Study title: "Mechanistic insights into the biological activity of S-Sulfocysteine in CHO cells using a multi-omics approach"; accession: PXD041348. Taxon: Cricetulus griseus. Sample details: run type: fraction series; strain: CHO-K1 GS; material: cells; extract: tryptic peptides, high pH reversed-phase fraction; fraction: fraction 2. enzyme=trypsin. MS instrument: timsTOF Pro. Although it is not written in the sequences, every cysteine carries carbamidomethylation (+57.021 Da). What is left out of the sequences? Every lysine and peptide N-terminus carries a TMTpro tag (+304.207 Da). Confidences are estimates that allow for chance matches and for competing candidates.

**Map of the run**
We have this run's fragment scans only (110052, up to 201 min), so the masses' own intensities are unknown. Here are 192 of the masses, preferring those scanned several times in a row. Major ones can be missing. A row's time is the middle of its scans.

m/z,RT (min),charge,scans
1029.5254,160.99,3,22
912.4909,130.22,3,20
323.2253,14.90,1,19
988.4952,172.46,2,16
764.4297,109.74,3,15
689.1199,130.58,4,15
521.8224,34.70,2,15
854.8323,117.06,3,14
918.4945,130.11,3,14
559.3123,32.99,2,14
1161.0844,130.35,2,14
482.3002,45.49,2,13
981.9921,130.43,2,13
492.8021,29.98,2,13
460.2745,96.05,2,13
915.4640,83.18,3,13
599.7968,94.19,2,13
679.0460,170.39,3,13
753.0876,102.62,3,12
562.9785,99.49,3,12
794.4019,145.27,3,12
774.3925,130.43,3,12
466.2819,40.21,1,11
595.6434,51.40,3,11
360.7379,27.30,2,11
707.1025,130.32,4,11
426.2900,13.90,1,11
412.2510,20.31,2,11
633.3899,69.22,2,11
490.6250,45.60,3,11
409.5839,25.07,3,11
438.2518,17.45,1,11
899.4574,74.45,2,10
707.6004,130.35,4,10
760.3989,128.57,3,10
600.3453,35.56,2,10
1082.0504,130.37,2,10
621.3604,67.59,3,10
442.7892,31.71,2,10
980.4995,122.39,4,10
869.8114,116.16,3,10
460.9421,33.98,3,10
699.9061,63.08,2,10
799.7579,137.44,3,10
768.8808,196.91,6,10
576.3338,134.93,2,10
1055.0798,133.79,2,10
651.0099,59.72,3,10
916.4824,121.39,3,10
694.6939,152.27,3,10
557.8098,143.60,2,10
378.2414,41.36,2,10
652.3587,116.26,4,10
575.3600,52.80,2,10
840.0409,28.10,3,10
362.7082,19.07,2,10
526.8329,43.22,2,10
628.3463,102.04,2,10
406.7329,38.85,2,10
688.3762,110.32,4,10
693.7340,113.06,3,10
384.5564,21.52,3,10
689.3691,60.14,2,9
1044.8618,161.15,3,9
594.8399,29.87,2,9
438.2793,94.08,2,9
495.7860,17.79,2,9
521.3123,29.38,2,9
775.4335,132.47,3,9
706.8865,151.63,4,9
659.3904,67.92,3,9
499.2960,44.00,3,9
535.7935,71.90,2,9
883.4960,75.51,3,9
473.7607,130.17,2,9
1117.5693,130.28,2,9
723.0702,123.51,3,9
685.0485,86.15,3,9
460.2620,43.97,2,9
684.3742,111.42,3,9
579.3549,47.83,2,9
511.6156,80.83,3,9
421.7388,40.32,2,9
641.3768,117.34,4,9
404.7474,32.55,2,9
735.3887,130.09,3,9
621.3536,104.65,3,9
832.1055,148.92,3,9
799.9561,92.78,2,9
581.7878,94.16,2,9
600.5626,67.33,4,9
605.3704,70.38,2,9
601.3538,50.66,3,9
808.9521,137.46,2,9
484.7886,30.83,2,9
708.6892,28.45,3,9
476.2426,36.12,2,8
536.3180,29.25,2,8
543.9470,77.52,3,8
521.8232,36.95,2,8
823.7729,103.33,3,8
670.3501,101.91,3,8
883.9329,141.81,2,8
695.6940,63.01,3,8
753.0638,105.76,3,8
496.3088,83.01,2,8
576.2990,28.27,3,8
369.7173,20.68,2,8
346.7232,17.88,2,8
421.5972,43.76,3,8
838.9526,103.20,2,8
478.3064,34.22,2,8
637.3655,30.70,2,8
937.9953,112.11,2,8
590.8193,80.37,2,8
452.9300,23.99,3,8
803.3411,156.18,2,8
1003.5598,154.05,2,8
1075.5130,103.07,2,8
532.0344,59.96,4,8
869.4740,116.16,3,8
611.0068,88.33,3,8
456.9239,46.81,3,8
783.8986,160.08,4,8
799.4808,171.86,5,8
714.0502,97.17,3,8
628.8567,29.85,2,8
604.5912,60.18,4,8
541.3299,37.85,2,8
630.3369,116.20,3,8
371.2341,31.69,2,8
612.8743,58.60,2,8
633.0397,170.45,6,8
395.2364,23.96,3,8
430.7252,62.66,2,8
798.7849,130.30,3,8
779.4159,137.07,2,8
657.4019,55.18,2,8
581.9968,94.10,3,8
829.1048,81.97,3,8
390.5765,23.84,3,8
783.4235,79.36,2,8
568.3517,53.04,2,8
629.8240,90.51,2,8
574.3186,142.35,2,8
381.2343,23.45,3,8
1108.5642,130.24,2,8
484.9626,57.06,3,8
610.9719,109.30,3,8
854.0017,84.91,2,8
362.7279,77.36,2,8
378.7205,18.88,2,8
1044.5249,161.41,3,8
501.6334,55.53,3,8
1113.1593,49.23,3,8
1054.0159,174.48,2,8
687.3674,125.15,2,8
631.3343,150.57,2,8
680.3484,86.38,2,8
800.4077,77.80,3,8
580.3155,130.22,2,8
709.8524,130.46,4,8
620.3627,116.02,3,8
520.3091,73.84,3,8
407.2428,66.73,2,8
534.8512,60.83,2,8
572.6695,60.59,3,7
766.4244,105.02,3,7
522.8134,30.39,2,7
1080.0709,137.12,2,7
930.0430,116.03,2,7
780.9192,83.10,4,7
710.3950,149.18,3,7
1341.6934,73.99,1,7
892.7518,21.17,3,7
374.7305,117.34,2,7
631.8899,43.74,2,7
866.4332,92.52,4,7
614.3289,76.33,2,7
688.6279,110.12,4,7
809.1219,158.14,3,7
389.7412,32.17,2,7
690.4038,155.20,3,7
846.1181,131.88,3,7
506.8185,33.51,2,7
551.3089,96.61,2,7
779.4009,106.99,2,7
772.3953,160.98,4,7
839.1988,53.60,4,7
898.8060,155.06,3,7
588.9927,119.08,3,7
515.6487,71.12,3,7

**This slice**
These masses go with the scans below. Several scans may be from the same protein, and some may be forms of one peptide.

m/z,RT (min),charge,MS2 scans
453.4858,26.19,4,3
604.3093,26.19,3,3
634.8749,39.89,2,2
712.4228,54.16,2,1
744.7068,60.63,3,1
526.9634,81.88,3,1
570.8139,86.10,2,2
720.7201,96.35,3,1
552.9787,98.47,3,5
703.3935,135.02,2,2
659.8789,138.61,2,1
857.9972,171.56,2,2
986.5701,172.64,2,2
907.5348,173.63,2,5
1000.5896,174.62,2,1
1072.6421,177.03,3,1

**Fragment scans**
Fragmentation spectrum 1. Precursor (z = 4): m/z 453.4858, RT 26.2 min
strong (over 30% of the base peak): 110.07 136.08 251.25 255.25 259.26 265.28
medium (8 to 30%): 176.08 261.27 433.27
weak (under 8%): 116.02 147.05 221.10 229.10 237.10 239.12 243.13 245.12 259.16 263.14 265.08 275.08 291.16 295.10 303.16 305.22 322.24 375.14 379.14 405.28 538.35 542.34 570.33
Top candidate: QHYNCEHSK
ID confidence: 90%
Assignments:
110.07 immonium H
136.08 immonium Y
305.22 cleaved tag
405.28 a1
433.27 b1
538.35 y2
542.34 a2
570.33 b2

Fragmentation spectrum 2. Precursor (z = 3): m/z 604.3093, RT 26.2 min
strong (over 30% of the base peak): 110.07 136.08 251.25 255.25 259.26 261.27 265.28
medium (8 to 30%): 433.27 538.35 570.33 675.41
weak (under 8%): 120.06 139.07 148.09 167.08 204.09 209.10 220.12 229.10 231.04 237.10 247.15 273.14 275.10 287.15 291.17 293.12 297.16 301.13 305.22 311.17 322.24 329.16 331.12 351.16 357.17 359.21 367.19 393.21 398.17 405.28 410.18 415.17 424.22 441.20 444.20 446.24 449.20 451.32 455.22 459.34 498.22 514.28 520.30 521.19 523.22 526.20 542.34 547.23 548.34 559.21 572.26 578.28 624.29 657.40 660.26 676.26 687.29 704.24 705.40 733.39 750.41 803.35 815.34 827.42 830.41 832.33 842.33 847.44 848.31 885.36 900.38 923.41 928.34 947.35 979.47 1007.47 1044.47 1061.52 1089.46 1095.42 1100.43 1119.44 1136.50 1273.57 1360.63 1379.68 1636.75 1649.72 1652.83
The same neutral mass as scan 1, at another charge and at about the same time. Shared peaks include that scan's b1, b2 and y2.
Top candidate: QHYNCEHSK
ID confidence: 99%
Assignments:
110.07 immonium H
136.08 immonium Y
405.28 a1
415.17 int. HYN
424.22 b4^2
433.27 b1
451.32 y1
538.35 y2
542.34 a2
570.33 b2
657.40 y3-H2O
675.41 y3
705.40 a3
733.39 b3
830.41 b4-NH3
847.44 b4
979.47 a5
1007.47 b5
1136.50 b6
1273.57 b7

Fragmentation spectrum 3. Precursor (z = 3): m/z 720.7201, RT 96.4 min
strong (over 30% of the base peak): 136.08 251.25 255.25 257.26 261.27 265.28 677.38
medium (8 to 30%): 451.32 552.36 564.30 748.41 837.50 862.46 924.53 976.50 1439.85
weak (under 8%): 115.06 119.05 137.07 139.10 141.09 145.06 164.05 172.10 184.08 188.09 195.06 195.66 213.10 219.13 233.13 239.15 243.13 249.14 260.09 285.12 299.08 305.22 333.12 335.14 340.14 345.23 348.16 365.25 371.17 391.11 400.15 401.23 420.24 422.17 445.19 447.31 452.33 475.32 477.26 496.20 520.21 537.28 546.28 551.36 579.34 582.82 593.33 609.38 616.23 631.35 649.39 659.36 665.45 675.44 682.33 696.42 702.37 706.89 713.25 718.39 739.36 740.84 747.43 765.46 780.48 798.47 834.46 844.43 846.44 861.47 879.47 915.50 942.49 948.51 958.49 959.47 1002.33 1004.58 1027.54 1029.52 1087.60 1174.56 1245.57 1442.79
Top candidate: DGSLANNPYSGDITK
ID confidence: 99%
Assignments:
136.08 immonium Y
420.24 b1
451.32 y1
477.26 b2
520.21 int. PYSGD
546.28 b3-H2O
552.36 y2
564.30 b3
665.45 y3
677.38 b4
748.41 b5
780.48 y4
834.46 a6
837.50 y5
862.46 b6
924.53 y6
948.51 a7
958.49 b7-H2O
959.47 b7-NH3
976.50 b7
1087.60 y7

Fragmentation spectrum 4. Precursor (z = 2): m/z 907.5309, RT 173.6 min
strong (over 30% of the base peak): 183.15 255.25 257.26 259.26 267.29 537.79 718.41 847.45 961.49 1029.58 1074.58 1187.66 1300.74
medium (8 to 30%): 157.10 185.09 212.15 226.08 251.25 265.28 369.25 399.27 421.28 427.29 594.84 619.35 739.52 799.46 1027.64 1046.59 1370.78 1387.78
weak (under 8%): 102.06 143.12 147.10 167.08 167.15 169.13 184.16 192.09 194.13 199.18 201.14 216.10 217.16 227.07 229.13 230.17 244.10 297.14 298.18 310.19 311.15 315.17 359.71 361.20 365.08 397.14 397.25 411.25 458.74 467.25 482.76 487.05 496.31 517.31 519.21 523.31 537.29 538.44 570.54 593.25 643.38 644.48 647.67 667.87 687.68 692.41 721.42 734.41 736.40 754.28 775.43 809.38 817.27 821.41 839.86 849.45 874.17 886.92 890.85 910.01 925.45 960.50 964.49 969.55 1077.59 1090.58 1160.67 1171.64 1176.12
Top candidate: DQAVENILLSPLVV
ID confidence: 99%
Assignments:
102.06 immonium E
298.18 int. LSP
397.25 int. SPLV
427.29 y4
496.31 y5-H2O
718.41 b4
847.45 b5
961.49 b6
1046.59 a7
1074.58 b7
1187.66 b8
1300.74 b9
1387.78 b10

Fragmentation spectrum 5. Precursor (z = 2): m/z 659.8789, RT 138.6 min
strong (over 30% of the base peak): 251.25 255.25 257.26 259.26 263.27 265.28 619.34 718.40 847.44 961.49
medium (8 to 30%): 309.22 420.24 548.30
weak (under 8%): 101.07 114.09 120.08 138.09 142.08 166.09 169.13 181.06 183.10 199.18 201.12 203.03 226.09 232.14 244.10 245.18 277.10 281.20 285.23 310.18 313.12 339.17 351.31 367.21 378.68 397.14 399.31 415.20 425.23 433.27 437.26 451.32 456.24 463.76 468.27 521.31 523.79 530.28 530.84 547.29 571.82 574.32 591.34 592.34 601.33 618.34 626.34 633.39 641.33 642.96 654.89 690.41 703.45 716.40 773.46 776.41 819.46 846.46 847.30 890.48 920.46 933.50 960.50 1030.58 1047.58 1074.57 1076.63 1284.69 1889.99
Compared with scan 4, this peptide measures about 495.30 Da lighter. Recurring here: that scan's b4, b5, b6 and b7.
Top candidate: DQAVENILL
ID confidence: 98%
Assignments:
420.24 b1
456.24 int. VENI
530.28 b2-H2O
548.30 b2
591.34 a3
601.33 b3-H2O
619.34 b3
690.41 a4
718.40 b4
847.44 b5
933.50 a6
961.49 b6
1074.57 b7

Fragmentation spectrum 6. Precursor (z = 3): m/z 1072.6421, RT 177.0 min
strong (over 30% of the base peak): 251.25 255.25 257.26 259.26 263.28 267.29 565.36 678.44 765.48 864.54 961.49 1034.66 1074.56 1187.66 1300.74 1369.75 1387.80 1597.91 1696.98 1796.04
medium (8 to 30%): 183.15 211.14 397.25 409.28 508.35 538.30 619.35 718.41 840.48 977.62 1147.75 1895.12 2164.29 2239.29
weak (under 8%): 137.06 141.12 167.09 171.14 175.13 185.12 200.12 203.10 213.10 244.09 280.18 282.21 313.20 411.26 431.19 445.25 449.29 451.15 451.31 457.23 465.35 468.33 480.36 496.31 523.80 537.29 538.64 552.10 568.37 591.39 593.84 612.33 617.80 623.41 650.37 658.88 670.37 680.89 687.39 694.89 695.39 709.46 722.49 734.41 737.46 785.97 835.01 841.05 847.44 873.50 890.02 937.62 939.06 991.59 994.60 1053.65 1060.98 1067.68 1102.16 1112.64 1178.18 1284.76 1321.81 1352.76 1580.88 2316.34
Relative to scan 4, the neutral mass is about 1401.86 Da heavier. Shared peaks include scan 4's b4, b5, b6, b7, b8, b9 and b10.
Top candidate: DQAVENILLSPLVVVSSLGLVSLGGK
ID confidence: 99%
Assignments:
244.09 int. EN
397.25 int. SPLV
409.28 int. PLVV
411.26 int. LLSP
451.31 y1
508.35 y2
565.36 y3
619.35 b3
678.44 y4
718.41 b4
765.48 y5
847.44 b5
864.54 y6
961.49 b6
977.62 y7
1034.66 y8
1074.56 b7
1147.75 y9
1187.66 b8
1300.74 b9
1321.81 y11
1369.75 b10-H2O
1387.80 b10
1580.88 b12-NH3
1597.91 b12
1696.98 b13
1796.04 b14
1895.12 b15
2164.29 b18-H2O
2239.29 b19

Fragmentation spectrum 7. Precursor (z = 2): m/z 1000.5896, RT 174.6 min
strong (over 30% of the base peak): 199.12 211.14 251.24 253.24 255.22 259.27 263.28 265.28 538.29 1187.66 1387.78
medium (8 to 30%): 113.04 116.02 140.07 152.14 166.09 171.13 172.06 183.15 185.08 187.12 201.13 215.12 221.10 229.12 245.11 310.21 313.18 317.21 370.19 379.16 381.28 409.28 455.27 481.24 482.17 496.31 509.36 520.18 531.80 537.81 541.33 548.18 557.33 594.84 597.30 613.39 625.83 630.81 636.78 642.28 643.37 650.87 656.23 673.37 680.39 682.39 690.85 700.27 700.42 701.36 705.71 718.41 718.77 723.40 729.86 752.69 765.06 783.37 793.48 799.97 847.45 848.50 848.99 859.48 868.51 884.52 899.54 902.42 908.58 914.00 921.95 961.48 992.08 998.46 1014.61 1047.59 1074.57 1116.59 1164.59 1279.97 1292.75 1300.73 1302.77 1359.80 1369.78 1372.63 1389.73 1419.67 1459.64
Against scan 4, the neutral mass is about 186.12 Da heavier. Shared peaks include that scan's b4, b5, b6, b7, b8, b9 and b10.
Top candidate: DQAVENILLSPLVVVS
ID confidence: 75%
Close rivals: something unlisted, probability 25%
Assignments:
613.39 y6
700.42 y7
718.41 b4
847.45 b5
908.58 y9-H2O
961.48 b6
992.08 precursor-NH3^2
1074.57 b7
1187.66 b8
1300.73 b9
1369.78 b10-H2O
1387.78 b10

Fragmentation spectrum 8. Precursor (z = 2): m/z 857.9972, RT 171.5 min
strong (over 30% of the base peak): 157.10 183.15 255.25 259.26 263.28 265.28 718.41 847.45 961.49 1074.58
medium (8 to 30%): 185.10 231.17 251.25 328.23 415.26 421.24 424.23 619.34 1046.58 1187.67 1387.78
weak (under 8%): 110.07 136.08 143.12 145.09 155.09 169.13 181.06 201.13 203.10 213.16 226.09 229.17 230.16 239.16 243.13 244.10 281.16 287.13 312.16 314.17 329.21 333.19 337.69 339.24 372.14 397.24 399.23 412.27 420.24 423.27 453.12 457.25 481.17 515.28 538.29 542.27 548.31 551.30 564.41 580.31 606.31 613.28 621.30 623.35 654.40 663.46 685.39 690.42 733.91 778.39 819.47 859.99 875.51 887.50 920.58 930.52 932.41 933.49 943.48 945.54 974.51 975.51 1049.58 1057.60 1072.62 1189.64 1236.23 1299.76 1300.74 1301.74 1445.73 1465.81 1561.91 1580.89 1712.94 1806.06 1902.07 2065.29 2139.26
Relative to scan 4, the neutral mass is about 99.07 Da lighter. Shared peaks include that scan's b4, b5, b6, b7, b8, b9 and b10. Moved by the same mass: scan 4's y4 to 328.23 (y3 here).
Top candidate: DQAVENILLSPLV
ID confidence: 99%
Assignments:
213.16 y2-H2O
231.17 y2
328.23 y3
415.26 y4
420.24 b1
548.31 b2
619.34 b3
718.41 b4
847.45 b5
943.48 b6-H2O
961.49 b6
1046.58 a7
1074.58 b7
1187.67 b8
1300.74 b9
1301.74 b9 iso1
1387.78 b10
1580.89 b12-NH3

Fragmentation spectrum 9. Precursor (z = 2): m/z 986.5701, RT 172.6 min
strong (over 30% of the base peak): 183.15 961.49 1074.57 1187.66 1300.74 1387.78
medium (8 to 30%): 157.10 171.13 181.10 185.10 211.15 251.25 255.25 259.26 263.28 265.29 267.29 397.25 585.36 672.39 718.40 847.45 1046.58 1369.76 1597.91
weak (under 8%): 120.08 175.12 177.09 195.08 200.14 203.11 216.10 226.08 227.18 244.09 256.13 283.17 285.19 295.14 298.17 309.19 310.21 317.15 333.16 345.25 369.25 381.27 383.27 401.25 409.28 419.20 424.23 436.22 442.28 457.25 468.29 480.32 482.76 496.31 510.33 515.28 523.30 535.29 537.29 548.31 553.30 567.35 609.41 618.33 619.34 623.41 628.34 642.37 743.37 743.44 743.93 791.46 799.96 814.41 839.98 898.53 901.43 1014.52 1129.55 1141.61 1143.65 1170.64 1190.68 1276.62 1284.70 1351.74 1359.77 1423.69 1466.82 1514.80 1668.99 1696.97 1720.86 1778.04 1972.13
Against scan 4, the neutral mass is about 158.08 Da heavier. Recurring here: that scan's b4, b5, b6, b7, b8, b9 and b10. Moved by the same mass: scan 4's y4 to 585.36 (y6 here).
Top candidate: DQAVENILLSPLVVAS
ID confidence: 99%
Assignments:
177.09 y2
183.15 int. PL-CO
211.15 int. PL
216.10 int. EN-CO
226.08 int. EN-H2O
227.18 int. IL
244.09 int. EN
298.17 int. LSP
310.21 int. PLV
397.25 int. SPLV
409.28 int. PLVV
480.32 int. PLVVA
548.31 b2
567.35 y6-H2O
585.36 y6
619.34 b3
672.39 y7
718.40 b4
847.45 b5
961.49 b6
1046.58 a7
1074.57 b7
1170.64 b8-NH3
1187.66 b8
1300.74 b9
1369.76 b10-H2O
1387.78 b10
1466.82 b11-H2O
1597.91 b12
1668.99 a13
1696.97 b13
1778.04 b14-H2O
1972.13 precursor

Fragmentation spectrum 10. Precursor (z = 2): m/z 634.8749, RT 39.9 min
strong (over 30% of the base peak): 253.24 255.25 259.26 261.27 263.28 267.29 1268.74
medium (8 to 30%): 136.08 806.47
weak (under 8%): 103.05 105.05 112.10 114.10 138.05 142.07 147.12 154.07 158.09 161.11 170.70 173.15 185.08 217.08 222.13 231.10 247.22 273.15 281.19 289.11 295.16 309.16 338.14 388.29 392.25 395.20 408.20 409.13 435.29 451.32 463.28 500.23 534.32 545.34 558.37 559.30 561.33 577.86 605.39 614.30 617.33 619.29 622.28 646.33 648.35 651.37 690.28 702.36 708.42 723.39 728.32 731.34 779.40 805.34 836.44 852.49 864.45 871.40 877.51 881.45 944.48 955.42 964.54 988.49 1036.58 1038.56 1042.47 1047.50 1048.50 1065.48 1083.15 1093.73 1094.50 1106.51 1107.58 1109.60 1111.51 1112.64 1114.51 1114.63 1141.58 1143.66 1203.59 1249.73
Top candidate: SAGSGPGK
ID confidence: 50%
Close rivals: something unlisted, probability 50%
Assignments:
392.25 b1
435.29 a2
451.32 y1
463.28 b2
605.39 y3
806.47 y6
877.51 y7
1268.74 precursor

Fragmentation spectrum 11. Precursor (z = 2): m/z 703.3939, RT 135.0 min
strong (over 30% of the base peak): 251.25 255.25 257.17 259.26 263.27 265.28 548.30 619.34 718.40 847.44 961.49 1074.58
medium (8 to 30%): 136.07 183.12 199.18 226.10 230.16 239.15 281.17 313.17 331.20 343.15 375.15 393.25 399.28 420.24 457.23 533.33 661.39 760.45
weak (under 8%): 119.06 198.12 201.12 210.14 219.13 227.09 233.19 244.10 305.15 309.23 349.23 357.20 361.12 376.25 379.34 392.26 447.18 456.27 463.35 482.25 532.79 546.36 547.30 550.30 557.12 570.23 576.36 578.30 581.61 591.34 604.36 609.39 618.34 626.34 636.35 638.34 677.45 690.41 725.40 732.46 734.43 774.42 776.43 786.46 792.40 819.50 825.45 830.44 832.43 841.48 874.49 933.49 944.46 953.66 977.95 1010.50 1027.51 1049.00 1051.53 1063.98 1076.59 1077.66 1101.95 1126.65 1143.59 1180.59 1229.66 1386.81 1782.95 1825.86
Compared with scan 5, this peptide measures about 87.03 Da heavier. Shared peaks include that scan's b1, b2, b3, b4, b5, b6 and b7.
Top candidate: DQAVENILLS
ID confidence: 99%
Assignments:
219.13 y2
420.24 b1
548.30 b2
591.34 a3
619.34 b3
690.41 a4
718.40 b4
841.48 y8-NH3
847.44 b5
933.49 a6
944.46 b6-NH3
961.49 b6
1074.58 b7

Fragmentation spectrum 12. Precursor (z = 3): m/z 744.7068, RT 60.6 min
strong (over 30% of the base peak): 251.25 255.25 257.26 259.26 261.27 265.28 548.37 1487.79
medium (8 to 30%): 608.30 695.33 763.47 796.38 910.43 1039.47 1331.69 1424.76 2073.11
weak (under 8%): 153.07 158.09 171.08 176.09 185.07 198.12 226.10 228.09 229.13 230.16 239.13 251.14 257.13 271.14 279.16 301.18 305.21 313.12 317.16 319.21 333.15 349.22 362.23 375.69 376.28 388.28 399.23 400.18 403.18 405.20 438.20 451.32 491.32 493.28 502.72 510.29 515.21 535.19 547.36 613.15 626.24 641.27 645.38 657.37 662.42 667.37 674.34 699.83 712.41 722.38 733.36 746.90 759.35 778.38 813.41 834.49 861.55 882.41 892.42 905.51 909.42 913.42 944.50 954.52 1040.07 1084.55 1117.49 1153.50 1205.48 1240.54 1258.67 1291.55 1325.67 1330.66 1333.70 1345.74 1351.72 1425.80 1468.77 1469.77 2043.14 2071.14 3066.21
Top candidate: GMDSTNENSSAATNPK
ID confidence: 90%
Assignments:
305.21 cleaved tag
362.23 b1
451.32 y1
493.28 b2
548.37 y2
608.30 b3
645.38 y3-NH3
662.42 y3
695.33 b4
763.47 y4
778.38 b5-H2O
796.38 b5
834.49 y5
892.42 b6-H2O
910.43 b6
1039.47 b7
1153.50 b8
1240.54 b9

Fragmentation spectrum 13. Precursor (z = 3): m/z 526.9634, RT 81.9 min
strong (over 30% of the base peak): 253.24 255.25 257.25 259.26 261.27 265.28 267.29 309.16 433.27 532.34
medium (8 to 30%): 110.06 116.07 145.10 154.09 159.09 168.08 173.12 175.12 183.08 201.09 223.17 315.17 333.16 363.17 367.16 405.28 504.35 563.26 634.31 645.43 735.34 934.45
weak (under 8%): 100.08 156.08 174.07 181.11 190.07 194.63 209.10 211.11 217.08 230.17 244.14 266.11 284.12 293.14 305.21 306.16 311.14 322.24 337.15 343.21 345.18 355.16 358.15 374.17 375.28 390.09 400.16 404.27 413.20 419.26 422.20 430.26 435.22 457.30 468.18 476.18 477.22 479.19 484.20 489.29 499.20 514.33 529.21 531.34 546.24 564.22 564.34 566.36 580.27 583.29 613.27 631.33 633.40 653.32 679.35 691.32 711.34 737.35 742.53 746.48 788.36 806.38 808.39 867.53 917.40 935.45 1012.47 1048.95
Top candidate: QVIQATAEQMR
ID confidence: 90%
Assignments:
209.10 y3-NH3^2
305.21 cleaved tag
306.16 y2
405.28 a1
433.27 b1
504.35 a2
514.33 b2-H2O
532.34 b2
546.24 y4-NH3
563.26 y4
645.43 b3
735.34 y6
788.36 y7-H2O
806.38 y7
934.45 y8

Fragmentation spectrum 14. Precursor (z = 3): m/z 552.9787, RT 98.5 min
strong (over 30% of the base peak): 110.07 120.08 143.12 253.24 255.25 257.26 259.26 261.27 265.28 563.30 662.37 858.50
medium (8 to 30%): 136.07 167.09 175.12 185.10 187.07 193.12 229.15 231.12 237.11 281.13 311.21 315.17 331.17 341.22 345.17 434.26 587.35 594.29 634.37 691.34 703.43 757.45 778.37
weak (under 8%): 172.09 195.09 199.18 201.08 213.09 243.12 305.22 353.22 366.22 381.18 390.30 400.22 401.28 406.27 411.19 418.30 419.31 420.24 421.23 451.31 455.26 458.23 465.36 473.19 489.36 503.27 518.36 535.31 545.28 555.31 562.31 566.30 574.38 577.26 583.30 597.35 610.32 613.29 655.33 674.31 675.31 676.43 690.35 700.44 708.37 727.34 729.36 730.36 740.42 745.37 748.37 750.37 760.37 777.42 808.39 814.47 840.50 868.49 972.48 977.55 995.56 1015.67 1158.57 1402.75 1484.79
Top candidate: EEVHTGLGELLR
ID confidence: 99%
Assignments:
110.07 immonium H
175.12 y1
400.22 b4^2
401.28 y3
434.26 b1
535.31 a2
545.28 b2-H2O
555.31 b8-H2O^2
563.30 b2
587.35 y5
634.37 a3
662.37 b3
700.44 y6
740.42 y7-NH3
757.45 y7
840.50 y8-H2O
858.50 y8
977.55 y9-H2O
995.56 y9

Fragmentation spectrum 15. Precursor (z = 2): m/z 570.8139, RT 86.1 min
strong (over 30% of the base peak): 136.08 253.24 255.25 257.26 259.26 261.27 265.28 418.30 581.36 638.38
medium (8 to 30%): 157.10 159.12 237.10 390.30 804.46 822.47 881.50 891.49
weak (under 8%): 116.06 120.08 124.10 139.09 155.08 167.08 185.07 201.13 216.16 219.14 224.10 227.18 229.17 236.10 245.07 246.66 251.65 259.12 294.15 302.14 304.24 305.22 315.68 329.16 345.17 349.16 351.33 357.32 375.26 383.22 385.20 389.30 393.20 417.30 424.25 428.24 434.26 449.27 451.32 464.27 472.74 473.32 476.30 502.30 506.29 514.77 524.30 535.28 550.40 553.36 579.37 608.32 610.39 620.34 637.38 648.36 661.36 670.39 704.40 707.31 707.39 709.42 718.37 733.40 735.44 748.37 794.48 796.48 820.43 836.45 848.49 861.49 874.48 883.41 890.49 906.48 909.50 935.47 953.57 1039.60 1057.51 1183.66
Top candidate: LYGPSSVN
ID confidence: 90%
Assignments:
136.08 immonium Y
302.14 y3-NH3
390.30 a1
418.30 b1
553.36 a2
581.36 b2
610.39 a3
638.38 b3
735.44 b4
794.48 a5
804.46 b5-H2O
822.47 b5
881.50 a6
891.49 b6-H2O
909.50 b6

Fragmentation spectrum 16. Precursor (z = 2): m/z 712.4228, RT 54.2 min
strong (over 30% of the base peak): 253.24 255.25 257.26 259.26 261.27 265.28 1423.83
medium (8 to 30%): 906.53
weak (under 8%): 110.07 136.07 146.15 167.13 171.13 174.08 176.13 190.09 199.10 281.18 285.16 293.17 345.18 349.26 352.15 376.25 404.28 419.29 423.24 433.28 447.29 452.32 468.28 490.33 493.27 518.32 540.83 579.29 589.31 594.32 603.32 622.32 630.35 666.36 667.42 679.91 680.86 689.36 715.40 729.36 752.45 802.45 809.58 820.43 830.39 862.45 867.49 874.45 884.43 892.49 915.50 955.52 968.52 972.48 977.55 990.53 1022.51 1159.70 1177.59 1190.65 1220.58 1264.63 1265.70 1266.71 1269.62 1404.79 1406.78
Top candidate: unidentified

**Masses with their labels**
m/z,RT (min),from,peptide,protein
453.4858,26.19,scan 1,QHYNCEHSK,Serpin H1 (A0A8C2N2D8)
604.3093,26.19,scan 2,QHYNCEHSK,Serpin H1 (A0A8C2N2D8)
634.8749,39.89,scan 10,SAGSGPGK (uncertain),"Ubap2, if the peptide is right"
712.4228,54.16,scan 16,not assigned,-
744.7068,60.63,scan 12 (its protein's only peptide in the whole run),GMDSTNENSSAATNPK,RRP15-like protein (G3GRE9) (rests on one peptide)
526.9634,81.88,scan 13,QVIQATAEQMR,Ubap2
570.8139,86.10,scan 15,LYGPSSVN,Serpin H1 (A0A8C2N2D8)
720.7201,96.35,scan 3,DGSLANNPYSGDITK,Ubap2
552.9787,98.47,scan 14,EEVHTGLGELLR,Serpin H1 (A0A8C2N2D8)
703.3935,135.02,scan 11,DQAVENILLS,Serpin H1 (A0A8C2N2D8)
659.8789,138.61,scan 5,DQAVENILL,Serpin H1 (A0A8C2N2D8)
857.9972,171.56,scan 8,DQAVENILLSPLV,Serpin H1 (A0A8C2N2D8)
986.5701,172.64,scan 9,DQAVENILLSPLVVAS,a variant or close relative of Serpin H1 (A0A8C2N2D8)
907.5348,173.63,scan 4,DQAVENILLSPLVV,Serpin H1 (A0A8C2N2D8)
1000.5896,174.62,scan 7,DQAVENILLSPLVVVS (uncertain),"Serpin H1 (A0A8C2N2D8), if the peptide is right"
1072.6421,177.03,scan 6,DQAVENILLSPLVVVSSLGLVSLGGK,Serpin H1 (A0A8C2N2D8)

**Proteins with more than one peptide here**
- Scans 1, 2, 4, 5, 6, 8, 9, 11, 14 and 15: 9 peptides of Serpin H1 (A0A8C2N2D8) or of its close relatives. Scan 7 may belong here too.
- Scans 3 and 13: 2 peptides of Ubiquitin-associated protein 2 (Ubap2, A0A8C2MDT5). These scans cover residues 30-40 and 860-874 of its 1125 residues. Scan 10 may belong here too.